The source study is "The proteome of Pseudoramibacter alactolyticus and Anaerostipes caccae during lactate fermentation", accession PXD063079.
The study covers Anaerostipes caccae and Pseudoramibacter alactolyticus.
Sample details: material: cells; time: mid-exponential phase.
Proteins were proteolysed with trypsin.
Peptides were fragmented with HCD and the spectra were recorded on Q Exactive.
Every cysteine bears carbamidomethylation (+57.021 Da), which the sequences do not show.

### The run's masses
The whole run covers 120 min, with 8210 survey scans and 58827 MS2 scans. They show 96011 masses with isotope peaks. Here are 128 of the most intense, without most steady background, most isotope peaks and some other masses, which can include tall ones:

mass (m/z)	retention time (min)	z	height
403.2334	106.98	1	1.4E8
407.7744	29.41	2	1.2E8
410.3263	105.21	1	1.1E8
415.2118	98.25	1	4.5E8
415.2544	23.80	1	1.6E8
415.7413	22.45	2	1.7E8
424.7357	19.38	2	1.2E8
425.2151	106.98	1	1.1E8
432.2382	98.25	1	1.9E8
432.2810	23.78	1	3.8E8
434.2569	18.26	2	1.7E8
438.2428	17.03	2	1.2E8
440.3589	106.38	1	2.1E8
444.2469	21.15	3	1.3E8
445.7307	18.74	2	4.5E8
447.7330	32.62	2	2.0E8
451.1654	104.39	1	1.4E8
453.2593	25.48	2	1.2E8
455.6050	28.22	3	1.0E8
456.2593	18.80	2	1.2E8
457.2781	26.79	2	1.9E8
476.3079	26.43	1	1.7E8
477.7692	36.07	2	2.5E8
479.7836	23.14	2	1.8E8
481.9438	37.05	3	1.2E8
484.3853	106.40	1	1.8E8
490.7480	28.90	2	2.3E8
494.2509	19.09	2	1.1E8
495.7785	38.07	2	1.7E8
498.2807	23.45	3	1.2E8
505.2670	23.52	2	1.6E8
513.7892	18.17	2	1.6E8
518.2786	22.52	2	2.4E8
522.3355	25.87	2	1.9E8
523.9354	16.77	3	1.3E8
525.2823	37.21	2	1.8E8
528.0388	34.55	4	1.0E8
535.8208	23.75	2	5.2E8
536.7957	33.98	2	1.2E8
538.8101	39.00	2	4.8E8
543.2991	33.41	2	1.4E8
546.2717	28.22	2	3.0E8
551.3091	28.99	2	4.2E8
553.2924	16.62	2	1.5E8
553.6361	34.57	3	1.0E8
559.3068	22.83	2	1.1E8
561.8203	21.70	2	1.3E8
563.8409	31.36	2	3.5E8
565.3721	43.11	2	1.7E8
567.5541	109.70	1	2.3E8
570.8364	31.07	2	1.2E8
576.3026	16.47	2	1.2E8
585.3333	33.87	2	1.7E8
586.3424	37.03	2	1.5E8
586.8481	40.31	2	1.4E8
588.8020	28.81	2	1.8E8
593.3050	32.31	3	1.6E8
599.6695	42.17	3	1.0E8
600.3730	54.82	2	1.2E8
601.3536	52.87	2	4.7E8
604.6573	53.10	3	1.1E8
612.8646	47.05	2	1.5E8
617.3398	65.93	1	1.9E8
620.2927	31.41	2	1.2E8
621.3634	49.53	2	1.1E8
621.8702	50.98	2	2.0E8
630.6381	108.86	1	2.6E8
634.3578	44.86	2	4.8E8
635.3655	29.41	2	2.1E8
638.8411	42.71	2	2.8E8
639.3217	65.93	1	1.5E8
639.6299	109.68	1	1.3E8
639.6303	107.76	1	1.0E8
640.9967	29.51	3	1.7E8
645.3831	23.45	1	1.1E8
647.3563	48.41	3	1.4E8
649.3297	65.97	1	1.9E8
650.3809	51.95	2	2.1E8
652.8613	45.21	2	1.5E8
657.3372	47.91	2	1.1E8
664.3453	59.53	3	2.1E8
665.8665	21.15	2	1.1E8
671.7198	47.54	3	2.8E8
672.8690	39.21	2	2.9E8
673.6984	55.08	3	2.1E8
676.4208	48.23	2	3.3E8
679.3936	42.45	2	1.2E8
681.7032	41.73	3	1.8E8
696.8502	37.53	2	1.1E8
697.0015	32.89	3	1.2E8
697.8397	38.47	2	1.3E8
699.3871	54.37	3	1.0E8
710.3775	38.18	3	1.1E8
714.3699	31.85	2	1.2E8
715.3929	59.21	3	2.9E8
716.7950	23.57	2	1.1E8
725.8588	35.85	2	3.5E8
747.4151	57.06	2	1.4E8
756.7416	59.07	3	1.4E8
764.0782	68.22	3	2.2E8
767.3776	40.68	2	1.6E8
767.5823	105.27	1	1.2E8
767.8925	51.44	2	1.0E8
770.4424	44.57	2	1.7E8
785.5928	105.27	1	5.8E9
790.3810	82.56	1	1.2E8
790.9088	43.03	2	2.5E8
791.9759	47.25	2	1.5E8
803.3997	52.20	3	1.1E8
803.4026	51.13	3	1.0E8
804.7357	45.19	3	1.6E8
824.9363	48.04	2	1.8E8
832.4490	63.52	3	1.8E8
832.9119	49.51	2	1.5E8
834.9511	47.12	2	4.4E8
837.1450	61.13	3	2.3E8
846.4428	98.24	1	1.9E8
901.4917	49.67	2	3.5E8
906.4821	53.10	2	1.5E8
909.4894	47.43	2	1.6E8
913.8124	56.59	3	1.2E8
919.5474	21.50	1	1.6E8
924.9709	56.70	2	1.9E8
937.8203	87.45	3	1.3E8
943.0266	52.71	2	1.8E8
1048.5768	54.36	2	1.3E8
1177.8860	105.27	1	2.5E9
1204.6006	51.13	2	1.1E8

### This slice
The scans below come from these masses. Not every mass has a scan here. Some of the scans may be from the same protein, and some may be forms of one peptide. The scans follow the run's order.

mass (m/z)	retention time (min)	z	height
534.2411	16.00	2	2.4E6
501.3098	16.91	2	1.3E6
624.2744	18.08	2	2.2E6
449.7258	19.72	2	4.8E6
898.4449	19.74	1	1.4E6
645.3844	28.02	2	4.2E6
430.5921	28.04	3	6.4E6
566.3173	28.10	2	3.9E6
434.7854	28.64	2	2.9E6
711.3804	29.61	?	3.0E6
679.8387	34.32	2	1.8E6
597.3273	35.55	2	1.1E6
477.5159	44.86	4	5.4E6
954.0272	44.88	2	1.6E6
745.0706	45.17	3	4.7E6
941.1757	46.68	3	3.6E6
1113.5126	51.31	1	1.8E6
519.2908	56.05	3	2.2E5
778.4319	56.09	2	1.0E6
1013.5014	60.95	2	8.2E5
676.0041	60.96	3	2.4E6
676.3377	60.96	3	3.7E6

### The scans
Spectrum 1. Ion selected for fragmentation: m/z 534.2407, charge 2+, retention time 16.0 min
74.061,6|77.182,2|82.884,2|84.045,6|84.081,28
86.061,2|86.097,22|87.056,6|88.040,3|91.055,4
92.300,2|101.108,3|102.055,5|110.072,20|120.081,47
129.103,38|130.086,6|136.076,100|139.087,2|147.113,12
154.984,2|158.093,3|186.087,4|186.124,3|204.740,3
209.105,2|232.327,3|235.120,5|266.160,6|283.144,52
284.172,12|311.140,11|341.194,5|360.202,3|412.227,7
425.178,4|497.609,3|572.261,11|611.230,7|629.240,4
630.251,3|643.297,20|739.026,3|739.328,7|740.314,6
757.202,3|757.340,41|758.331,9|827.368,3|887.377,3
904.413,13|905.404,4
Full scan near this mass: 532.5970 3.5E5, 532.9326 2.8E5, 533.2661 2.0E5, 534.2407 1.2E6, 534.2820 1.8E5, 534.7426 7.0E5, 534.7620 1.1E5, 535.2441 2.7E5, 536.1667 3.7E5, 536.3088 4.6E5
Annotated peaks:
ion	m/z
y1	147.113
y2	284.172
y4	412.227
y5	572.261
y6	643.297
y7	757.340
y8	904.413
b2	311.140
b3	425.178
y1-18	129.103
y1-17	130.086
y2-18	266.160
y7-17	740.314
y8-17	887.377
a2	283.144
int(NA-28)	158.093
int(NA)	186.087
int(AH)	209.105
Imm-K-17	84.081
Imm-N	87.056
Imm-K	101.108
Imm-H	110.072
Imm-F	120.081
Imm-Y	136.076
Ranked matches:
1. YFNACGAHK (confident, 99%)
Protein: UDP-glucose 4-epimerase (galE, B0MBH8, Anaerostipes caccae)

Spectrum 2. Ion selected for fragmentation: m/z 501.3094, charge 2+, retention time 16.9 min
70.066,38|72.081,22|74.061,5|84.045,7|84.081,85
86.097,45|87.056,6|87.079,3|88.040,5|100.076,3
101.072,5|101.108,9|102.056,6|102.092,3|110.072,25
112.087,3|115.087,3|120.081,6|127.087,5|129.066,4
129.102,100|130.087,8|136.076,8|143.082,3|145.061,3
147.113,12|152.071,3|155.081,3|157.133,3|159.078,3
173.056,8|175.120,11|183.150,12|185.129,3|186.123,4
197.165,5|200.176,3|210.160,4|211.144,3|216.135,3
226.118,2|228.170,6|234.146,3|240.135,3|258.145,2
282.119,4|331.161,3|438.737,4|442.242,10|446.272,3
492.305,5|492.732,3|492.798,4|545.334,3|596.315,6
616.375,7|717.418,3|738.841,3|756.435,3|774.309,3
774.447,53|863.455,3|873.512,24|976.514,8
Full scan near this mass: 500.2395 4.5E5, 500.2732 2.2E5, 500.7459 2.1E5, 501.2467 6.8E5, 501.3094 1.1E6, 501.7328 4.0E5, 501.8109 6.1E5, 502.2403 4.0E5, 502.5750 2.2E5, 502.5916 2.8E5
Annotated peaks:
ion	m/z
y1	175.120
y4	446.272
y5	545.334
y6	616.375
y7	717.418
y8	774.447
y9	873.512
b2	228.170
y8-18	756.435
b2-18	210.160
b2-17	211.144
a1	101.108
a2	200.176
prec-18^2	492.305
prec-17^2	492.798
int(VGT-18)	240.135
int(VGT)	258.145
Imm-V	72.081
Imm-T	74.061
Imm-K-17	84.081
Imm-L/I	86.097
Imm-R-17	112.087
Ranked matches:
1. KVGTAVITGR (confident, 99%)
Protein: Glycosyl hydrolase family 25 (ANACAC_02682, B0MGG9, Anaerostipes caccae)

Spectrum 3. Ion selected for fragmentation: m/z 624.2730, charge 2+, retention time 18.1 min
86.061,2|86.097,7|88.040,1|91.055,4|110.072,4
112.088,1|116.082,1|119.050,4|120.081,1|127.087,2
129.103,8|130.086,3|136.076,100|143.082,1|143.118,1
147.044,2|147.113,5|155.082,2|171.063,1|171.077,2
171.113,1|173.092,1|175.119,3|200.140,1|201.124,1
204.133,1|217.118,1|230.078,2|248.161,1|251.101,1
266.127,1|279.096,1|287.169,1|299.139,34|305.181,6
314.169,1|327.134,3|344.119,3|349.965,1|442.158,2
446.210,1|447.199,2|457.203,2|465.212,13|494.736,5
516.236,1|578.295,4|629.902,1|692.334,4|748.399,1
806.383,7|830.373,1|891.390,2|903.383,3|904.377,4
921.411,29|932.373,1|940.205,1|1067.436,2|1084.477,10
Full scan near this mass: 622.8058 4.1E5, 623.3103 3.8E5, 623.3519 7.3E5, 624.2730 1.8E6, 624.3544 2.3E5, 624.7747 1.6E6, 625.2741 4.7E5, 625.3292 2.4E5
Annotated peaks:
ion	m/z
y1	147.113
y2	248.161
y3	305.181
y4	465.212
y5	578.295
y6	692.334
y7	806.383
y8	921.411
y9	1084.477
b2	327.134
b3	442.158
y1-18	129.103
y1-17	130.086
y3-18	287.169
y4-18	447.199
y8-17	904.377
y9-17	1067.436
a2	299.139
int(DN)	230.078
int(YD-28)	251.101
int(YD)	279.096
int(DNN)	344.119
int(DNNL)	457.203
Imm-L/I	86.097
Imm-D	88.040
Imm-Y	136.076
Ranked matches:
1. YYDNNLCGTK (confident, 99%)
Protein: UDP-glucose 4-epimerase (galE, B0MBH8, Anaerostipes caccae)

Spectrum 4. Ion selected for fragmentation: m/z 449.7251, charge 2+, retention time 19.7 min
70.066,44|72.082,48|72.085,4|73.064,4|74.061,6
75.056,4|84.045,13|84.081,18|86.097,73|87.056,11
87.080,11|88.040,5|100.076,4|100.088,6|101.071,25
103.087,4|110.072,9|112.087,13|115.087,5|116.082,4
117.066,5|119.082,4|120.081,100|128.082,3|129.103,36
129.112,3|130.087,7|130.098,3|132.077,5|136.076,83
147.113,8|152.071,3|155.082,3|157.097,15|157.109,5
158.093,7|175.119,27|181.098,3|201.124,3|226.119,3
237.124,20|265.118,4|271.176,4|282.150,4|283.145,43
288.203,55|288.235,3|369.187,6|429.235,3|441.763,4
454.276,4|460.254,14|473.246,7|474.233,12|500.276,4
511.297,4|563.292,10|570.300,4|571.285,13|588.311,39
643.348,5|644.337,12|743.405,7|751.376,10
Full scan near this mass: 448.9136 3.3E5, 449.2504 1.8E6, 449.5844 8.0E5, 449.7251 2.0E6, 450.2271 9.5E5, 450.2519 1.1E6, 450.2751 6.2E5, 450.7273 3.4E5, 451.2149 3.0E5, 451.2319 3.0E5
Annotated peaks:
ion	m/z
y1	175.119
y2	288.203
y4	460.254
y5	588.311
y6	751.376
y1-18	157.109
y1-17	158.093
y2-17	271.176
y5-18	570.300
y5-17	571.285
a2	283.145
Imm-Q-17	84.045
Imm-L/I	86.097
Imm-D	88.040
Imm-Q	101.071
Imm-R-17	112.087
Imm-F	120.081
Imm-R	129.112
Imm-Y	136.076
Ranked matches:
1. FYQGDLR (confident, 99%)
Protein: UDP-glucose 4-epimerase (galE, B0MBH8, Anaerostipes caccae)

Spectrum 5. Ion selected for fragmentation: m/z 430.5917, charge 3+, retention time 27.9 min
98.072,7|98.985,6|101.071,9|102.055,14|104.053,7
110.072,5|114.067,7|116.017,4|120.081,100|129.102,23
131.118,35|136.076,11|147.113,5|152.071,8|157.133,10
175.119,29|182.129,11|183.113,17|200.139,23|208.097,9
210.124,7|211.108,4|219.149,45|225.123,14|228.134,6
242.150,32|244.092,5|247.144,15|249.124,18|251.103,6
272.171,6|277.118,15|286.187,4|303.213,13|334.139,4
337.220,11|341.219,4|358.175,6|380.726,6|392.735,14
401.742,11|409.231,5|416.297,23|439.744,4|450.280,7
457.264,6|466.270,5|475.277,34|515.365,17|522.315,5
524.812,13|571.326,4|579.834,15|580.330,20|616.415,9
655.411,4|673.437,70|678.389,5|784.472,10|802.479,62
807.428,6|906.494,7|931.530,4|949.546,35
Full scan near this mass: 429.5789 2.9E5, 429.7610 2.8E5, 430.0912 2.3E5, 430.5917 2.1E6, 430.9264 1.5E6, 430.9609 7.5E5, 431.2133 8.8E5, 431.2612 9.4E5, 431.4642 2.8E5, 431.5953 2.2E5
Annotated peaks:
ion	m/z
y1	175.119
y2	303.213
y3	416.297
y4	515.365
y5	616.415
y6	673.437
y6^2	337.220
y7	802.479
y7^2	401.742
y8	949.546
y8^2	475.277
y9^2	524.812
b2	242.150
b3	341.219
y2-17	286.187
y3-17^2	200.139
y7-18	784.472
y7-18^2	392.735
y8-18	931.530
y8-18^2	466.270
y10-18^2	579.834
y10-17^2	580.330
b2-17	225.123
int(VF-28)	219.149
int(QV)	228.134
int(VF)	247.144
int(FE-28)	249.124
int(FE)	277.118
int(FEG)	334.139
Imm-Q	101.071
Imm-E	102.055
Imm-F	120.081
Ranked matches:
1. IQVFEGTVIKR (confident, 99%)
Protein: Large ribosomal subunit protein bL19 (rplS, B0MEB7, Anaerostipes caccae)

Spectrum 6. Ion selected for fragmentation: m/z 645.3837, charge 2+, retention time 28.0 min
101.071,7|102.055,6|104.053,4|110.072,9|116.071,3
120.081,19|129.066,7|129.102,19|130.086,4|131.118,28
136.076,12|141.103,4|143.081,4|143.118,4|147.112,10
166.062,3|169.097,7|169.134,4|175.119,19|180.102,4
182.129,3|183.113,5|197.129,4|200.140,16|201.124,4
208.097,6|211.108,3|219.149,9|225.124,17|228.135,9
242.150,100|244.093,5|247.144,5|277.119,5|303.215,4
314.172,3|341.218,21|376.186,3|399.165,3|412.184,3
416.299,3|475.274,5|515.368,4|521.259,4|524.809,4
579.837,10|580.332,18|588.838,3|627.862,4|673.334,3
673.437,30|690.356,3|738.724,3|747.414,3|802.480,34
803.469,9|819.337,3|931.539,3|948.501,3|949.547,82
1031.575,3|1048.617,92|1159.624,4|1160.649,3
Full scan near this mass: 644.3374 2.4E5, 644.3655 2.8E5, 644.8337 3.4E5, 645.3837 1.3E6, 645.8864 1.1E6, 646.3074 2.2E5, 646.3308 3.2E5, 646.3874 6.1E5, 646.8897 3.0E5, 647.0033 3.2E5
Same neutral mass as scan 5, at another charge and at about the same time. The peaks in common include that scan's y2, y3, y4, y6, y7, y8, y8^2 and y9^2.
Annotated peaks:
ion	m/z
y1	175.119
y2	303.215
y3	416.299
y4	515.368
y6	673.437
y7	802.480
y8	949.547
y8^2	475.274
y9	1048.617
y9^2	524.809
y10^2	588.838
b2	242.150
b3	341.218
y8-18	931.539
y10-18^2	579.837
y10-17^2	580.332
b2-17	225.124
int(TV-18)	183.113
int(QV-28)	200.140
int(TV)	201.124
int(VF-28)	219.149
int(QV)	228.135
int(VF)	247.144
int(FE)	277.119
int(VFE)	376.186
Imm-Q	101.071
Imm-E	102.055
Imm-F	120.081
Ranked matches:
1. IQVFEGTVIKR (confident, 99%)
Protein: Large ribosomal subunit protein bL19 (rplS, B0MEB7, Anaerostipes caccae)

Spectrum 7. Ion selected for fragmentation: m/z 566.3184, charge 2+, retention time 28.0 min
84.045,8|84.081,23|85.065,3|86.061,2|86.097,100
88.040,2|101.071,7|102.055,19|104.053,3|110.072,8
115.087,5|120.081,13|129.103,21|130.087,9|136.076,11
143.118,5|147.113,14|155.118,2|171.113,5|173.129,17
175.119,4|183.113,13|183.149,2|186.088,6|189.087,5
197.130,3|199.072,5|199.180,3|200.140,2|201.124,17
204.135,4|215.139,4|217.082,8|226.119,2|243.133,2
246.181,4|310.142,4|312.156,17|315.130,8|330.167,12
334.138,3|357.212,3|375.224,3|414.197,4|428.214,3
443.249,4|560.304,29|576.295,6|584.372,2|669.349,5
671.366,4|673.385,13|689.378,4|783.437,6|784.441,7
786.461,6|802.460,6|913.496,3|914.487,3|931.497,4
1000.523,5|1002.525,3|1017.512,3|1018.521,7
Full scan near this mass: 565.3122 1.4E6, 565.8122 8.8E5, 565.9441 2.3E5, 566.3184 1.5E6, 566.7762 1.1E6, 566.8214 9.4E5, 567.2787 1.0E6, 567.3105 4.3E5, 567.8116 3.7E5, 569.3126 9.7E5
Annotated peaks: no assignments
Ranked matches: unidentified

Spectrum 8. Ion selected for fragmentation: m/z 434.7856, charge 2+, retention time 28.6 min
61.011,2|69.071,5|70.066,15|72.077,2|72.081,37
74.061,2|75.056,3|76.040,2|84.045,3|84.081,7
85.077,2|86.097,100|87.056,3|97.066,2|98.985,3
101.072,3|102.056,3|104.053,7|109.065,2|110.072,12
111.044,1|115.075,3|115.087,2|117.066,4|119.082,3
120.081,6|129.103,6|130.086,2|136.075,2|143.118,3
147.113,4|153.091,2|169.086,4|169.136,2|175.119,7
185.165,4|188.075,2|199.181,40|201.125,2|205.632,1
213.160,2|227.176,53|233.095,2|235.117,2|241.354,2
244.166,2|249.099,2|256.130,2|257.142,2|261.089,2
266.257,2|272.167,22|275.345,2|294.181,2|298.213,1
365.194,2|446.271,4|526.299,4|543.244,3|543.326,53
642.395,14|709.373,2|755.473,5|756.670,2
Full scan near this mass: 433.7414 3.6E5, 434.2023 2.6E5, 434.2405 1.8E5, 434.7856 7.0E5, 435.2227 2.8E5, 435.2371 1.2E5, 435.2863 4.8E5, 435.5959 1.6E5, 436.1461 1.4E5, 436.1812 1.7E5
Annotated peaks:
ion	m/z
y1	175.119
y4	446.271
y5	543.326
y5^2	272.167
y6	642.395
y7	755.473
b2	227.176
y5-17	526.299
a2	199.181
int(LV-28)	185.165
int(LV)	213.160
int(PGT)	256.130
Imm-P	70.066
Imm-V	72.081
Imm-T	74.061
Imm-L/I	86.097
Ranked matches:
1. ILVPGTLR (confident, 98%)
Protein: Transcriptional regulator MraZ (mraZ, B0M969, Anaerostipes caccae)

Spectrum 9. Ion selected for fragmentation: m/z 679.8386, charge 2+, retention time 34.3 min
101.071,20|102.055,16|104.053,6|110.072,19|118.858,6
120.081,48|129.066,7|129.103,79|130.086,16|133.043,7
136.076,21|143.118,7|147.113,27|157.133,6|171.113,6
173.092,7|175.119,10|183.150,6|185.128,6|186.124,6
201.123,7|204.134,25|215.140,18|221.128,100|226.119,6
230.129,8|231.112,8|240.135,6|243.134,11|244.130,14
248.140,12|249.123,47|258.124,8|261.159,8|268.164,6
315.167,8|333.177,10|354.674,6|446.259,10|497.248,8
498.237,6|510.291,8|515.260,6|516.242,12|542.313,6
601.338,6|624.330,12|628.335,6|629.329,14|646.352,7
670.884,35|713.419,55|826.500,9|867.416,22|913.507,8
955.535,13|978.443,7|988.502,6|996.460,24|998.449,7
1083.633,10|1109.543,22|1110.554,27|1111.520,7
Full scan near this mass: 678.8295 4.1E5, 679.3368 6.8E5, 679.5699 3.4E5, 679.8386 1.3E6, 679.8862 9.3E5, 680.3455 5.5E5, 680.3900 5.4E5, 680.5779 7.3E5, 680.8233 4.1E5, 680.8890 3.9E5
Annotated peaks:
ion	m/z
y1	147.113
y6	624.330
y8	867.416
y9	996.460
y10	1109.543
b2	249.123
y1-18	129.103
y1-17	130.086
y9-18	978.443
b2-18	231.112
a2	221.128
Imm-E	102.055
Imm-F	120.081
y10 M+1	1110.554
Ranked matches:
1. TFLENESSFGVK with an M+1 precursor (probable, 90%)
Protein: Aldose 1-epimerase (ANACAC_03820, B0MJK8, Anaerostipes caccae)

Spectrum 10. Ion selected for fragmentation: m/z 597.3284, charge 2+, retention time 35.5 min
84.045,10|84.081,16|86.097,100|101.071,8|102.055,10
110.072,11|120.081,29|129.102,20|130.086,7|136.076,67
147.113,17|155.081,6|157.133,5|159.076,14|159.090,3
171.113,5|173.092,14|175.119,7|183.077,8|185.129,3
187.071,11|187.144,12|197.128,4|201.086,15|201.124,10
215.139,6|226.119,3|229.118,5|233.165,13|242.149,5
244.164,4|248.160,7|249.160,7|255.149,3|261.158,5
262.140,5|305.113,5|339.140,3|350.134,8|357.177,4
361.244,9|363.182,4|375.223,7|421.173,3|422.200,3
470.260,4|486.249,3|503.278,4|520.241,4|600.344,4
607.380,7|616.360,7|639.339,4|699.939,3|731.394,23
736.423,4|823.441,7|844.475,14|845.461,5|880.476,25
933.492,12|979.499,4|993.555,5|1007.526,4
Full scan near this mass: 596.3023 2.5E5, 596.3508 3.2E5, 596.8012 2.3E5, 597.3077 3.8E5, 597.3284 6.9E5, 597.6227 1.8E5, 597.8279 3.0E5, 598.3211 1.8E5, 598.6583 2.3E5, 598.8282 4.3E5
Annotated peaks:
ion	m/z
y1	147.113
y2	248.160
y3	361.244
y5	607.380
y6	736.423
y8	880.476
y9	993.555
b2	201.086
y1-18	129.102
y1-17	130.086
b2-18	183.077
a1	102.055
a2	173.092
int(ALG)	242.149
int(GSEF)	421.173
Imm-E-18	84.045
Imm-K-17	84.081
Imm-L/I	86.097
Imm-F	120.081
Ranked matches:
1. EALGSEFVLTK (confident, 99%)
Protein: Transcriptional regulator MraZ (mraZ, B0M969, Anaerostipes caccae)
Further peaks fit a co-eluting peptide: DAYIDLQIDK, charge 2, m/z 597.31; its peaks: b2 187.071, y2 262.140, b3 350.134, y3 375.223, y4 503.278, y6 731.394, y7 844.475

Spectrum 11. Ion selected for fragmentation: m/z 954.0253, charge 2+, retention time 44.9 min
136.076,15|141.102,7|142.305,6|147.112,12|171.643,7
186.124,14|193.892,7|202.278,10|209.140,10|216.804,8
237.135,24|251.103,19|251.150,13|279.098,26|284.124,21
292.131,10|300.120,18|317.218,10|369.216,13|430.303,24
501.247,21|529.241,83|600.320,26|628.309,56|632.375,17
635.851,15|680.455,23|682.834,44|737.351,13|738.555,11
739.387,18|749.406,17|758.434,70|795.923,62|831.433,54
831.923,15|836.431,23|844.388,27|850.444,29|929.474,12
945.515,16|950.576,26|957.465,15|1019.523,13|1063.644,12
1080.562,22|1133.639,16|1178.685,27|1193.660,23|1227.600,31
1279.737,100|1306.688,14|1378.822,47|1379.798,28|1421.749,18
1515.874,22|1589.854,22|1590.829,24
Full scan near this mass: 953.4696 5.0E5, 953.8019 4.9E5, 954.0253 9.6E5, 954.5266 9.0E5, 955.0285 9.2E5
Annotated peaks:
ion	m/z
y1	147.112
y3	317.218
y4	430.303
y6	680.455
y9	950.576
y10	1063.644
y11	1178.685
y12	1279.737
y13	1378.822
y14	1515.874
y14^2	758.434
b2	279.098
b4	529.241
b5	628.309
b7	844.388
b8	957.465
b11	1227.600
b12^2	682.834
b13^2	739.387
b14	1590.829
b14^2	795.923
b15^2	831.433
a2	251.103
a4	501.247
a8	929.474
prec-17^2	945.515
int(HV-28)	209.140
int(HV)	237.135
int(IH)	251.150
Imm-Y	136.076
Ranked matches:
1. DYIHVTDLAQAHILAVK (confident, 99%)
Protein: UDP-glucose 4-epimerase (galE, B0MBH8, Anaerostipes caccae)

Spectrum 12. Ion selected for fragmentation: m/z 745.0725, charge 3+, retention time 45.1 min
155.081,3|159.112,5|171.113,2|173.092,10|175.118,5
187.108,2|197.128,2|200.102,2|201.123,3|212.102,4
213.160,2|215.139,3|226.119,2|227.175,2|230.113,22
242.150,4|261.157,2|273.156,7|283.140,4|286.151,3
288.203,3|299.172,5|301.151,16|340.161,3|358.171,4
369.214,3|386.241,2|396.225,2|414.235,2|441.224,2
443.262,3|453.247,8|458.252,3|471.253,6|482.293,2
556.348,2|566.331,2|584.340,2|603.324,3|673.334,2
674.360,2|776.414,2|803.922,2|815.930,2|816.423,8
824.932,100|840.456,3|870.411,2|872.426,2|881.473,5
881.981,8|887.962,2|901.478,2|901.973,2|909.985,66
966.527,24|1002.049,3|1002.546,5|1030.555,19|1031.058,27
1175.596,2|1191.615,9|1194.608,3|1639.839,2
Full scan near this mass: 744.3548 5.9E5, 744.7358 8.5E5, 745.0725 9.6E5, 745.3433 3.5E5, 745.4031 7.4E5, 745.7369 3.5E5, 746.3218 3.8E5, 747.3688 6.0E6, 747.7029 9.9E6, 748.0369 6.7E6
Annotated peaks:
ion	m/z
y1	175.118
y6	603.324
y12	1191.615
y13^2	674.360
y16^2	824.932
y17^2	881.473
y18^2	909.985
y19^2	966.527
y20^2	1002.049
y21^2	1030.555
b2	173.092
b3	230.113
b4	301.151
b5	414.235
b6	471.253
b7	584.340
y2-17	286.151
y16-18^2	815.930
y16-17^2	816.423
y18-17^2	901.478
b2-18	155.081
b3-18	212.102
b4-18	283.140
b5-18	396.225
b6-18	453.247
b7-18	566.331
a4	273.156
a5	386.241
a6	443.262
a7	556.348
int(IG)	171.113
int(AQ)	200.102
int(GAI)	242.150
int(GAIG)	299.172
int(GTAQ)	358.171
int(PGFR)	458.252
y17^2 M+1	881.981
y18-17^2 M+1	901.973
y20^2 M+1	1002.546
y21^2 M+1	1031.058
Ranked matches:
1. TAGAIGIPGFRPSGVFTAGTAQR with an M+1 precursor (confident, 99%)
Protein: Pyridine nucleotide-disulfide oxidoreductase (HMP0721_2297, E6MJW2, Pseudoramibacter alactolyticus)

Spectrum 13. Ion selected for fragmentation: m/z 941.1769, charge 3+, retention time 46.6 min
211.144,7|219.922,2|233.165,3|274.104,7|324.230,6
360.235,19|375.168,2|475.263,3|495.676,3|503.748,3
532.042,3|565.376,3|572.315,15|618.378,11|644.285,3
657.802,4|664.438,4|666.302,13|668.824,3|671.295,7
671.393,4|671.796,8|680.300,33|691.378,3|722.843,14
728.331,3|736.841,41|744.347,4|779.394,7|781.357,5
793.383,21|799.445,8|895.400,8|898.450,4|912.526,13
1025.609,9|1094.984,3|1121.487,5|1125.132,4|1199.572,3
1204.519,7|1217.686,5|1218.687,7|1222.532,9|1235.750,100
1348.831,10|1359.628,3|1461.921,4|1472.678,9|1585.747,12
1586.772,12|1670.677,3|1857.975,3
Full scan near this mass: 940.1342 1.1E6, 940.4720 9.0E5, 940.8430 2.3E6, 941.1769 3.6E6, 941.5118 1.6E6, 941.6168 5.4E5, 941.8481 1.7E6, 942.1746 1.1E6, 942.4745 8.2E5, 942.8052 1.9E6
Annotated peaks:
ion	m/z
y3	360.235
y4	475.263
y5	572.315
y7	799.445
y8	912.526
y9	1025.609
y11	1235.750
y11^2	618.378
y12	1348.831
y13	1461.921
b3	274.104
b7	644.285
b9	895.400
b11	1121.487
b12	1222.532
b13^2	680.300
b14	1472.678
b14^2	736.841
b15	1585.747
b15^2	793.383
b17^2	898.450
b12-18	1204.519
b13-18^2	671.295
b14-17^2	728.331
int(IP)	211.144
int(LIP)	324.230
int(PLILQV)	664.438
int(PETHLI)	691.378
b13-18^2 M+1	671.796
Ranked matches:
1. SGEIGEAHNPETHLIPLILQVPN(+0.98)GKR with an M+1 precursor (probable, 90%)
Protein: UDP-glucose 4-epimerase (galE, B0MBH8, Anaerostipes caccae)

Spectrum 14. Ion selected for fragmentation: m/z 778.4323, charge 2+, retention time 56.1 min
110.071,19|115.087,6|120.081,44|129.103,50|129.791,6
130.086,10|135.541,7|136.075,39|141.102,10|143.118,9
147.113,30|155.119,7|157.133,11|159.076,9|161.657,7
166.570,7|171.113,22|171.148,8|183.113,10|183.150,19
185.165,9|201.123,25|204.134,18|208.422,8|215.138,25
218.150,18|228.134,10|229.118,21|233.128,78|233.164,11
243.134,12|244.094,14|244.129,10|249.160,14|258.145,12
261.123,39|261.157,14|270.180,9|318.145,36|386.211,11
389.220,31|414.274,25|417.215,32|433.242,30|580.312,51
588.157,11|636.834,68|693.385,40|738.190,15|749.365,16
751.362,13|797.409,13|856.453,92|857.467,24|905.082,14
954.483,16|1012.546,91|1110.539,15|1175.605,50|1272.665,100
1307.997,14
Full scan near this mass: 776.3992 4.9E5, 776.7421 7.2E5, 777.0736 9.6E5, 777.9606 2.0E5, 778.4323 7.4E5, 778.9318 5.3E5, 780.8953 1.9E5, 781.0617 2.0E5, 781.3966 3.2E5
Annotated peaks:
ion	m/z
y1	147.113
y2	218.150
y4	433.242
y5	580.312
y6	693.385
y7	856.453
y9	1012.546
y10	1175.605
y11	1272.665
y11^2	636.834
b2	171.113
y1-18	129.103
y1-17	130.086
y2-17	201.123
a2	143.118
int(PY-28)	233.128
int(PY)	261.123
int(PYG)	318.145
int(PYGV)	417.215
Imm-F	120.081
Imm-Y	136.075
Ranked matches:
1. LGIPYGVYIFSQAK (confident, 99%)
Protein: Glycosyl hydrolase family 25 (ANACAC_02682, B0MGG9, Anaerostipes caccae)

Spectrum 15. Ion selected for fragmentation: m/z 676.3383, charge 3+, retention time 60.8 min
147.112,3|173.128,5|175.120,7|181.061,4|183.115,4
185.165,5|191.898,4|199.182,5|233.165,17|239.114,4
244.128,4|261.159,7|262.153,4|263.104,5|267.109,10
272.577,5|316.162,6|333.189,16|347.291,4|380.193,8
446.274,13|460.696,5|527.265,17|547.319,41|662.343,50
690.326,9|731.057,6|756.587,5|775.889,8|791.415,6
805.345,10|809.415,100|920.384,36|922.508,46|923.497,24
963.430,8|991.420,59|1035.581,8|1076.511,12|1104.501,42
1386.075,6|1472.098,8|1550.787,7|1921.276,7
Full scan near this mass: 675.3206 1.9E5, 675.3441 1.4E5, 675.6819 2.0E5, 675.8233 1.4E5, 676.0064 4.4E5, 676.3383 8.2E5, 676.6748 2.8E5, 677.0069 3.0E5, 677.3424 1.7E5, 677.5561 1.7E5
Annotated peaks:
ion	m/z
y1	175.120
y2	262.153
y3	333.189
y4	446.274
y5	547.319
y6	662.343
y7	809.415
y8	922.508
y9	1035.581
b2	267.109
b3	380.193
b4	527.265
b5	690.326
b6	805.345
b7	920.384
b7^2	460.696
b8	991.420
b9	1104.501
y3-17	316.162
y7-18	791.415
a2	239.114
a8	963.430
a9	1076.511
int(LF-28)	233.165
int(LF)	261.159
int(FD)	263.104
Ranked matches:
1. HELFYDDALIFDTLASR with an M+1 precursor (confident, 99%)
Protein: Aldose 1-epimerase (ANACAC_03820, B0MJK8, Anaerostipes caccae)

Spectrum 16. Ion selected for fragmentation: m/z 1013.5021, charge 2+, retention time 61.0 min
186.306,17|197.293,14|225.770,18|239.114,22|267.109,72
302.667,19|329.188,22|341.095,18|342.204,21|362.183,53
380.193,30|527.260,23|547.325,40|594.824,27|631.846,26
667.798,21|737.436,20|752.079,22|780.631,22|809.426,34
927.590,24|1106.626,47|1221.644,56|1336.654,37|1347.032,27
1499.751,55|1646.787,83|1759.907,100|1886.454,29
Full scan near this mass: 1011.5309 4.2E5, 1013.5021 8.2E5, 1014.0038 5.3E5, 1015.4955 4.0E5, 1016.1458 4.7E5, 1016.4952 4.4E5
Annotated peaks:
ion	m/z
y5	547.325
y7	809.426
y10	1106.626
y11	1221.644
y12	1336.654
y13	1499.751
y14	1646.787
y15	1759.907
b2	267.109
b3	380.193
b4	527.260
b3-18	362.183
a2	239.114
Ranked matches:
1. HELFYDDALIFDTLASR (confident, 99%)
Protein: Aldose 1-epimerase (ANACAC_03820, B0MJK8, Anaerostipes caccae)

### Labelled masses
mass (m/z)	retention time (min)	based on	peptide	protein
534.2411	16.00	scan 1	YFNACGAHK	galE
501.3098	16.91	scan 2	KVGTAVITGR	Glycosyl hydrolase family 25 (B0MGG9)
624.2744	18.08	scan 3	YYDNNLCGTK	galE
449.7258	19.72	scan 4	FYQGDLR	galE
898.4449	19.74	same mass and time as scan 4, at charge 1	FYQGDLR	galE
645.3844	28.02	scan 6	IQVFEGTVIKR	rplS
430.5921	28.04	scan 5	IQVFEGTVIKR	rplS
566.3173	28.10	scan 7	unknown	-
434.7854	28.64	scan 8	ILVPGTLR	mraZ
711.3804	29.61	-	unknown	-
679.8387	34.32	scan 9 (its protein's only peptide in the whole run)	TFLENESSFGVK with an M+1 precursor	Aldose 1-epimerase (B0MJK8) (rests on one peptide)
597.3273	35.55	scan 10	EALGSEFVLTK	mraZ
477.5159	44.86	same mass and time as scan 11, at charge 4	DYIHVTDLAQAHILAVK	galE
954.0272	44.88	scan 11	DYIHVTDLAQAHILAVK	galE
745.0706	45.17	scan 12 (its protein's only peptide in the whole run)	TAGAIGIPGFRPSGVFTAGTAQR with an M+1 precursor	Pyridine nucleotide-disulfide oxidoreductase (E6MJW2) (rests on one peptide)
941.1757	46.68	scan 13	SGEIGEAHNPETHLIPLILQVPN(+0.98)GKR with an M+1 precursor	galE
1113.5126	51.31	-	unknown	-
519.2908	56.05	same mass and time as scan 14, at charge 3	LGIPYGVYIFSQAK	Glycosyl hydrolase family 25 (B0MGG9)
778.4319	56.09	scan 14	LGIPYGVYIFSQAK	Glycosyl hydrolase family 25 (B0MGG9)
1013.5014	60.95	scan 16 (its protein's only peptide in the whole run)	HELFYDDALIFDTLASR	Aldose 1-epimerase (B0MJK8) (rests on one peptide)
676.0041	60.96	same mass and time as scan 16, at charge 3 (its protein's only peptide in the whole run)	HELFYDDALIFDTLASR	Aldose 1-epimerase (B0MJK8) (rests on one peptide)
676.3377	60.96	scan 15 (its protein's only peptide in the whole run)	HELFYDDALIFDTLASR with an M+1 precursor	Aldose 1-epimerase (B0MJK8) (rests on one peptide)

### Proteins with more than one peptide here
- Scans 1, 3, 4, 11 and 13: 5 peptides of UDP-glucose 4-epimerase (galE, B0MBH8, Anaerostipes caccae). These scans cover residues 47-53, 90-99, 169-203 and 223-239 of its 245 residues.
- Scans 2 and 14: 2 peptides of Glycosyl hydrolase family 25 (ANACAC_02682, B0MGG9, Anaerostipes caccae). These scans cover residues 144-157 and 340-349 of its 456 residues.
- Scans 8 and 10: 2 peptides of Transcriptional regulator MraZ (mraZ, B0M969, Anaerostipes caccae). These scans cover residues 24-34 and 87-94 of its 143 residues.
- Scans 9, 15 and 16: 2 peptides of Aldose 1-epimerase (ANACAC_03820, B0MJK8, Anaerostipes caccae). These scans cover residues 214-242 of its 319 residues.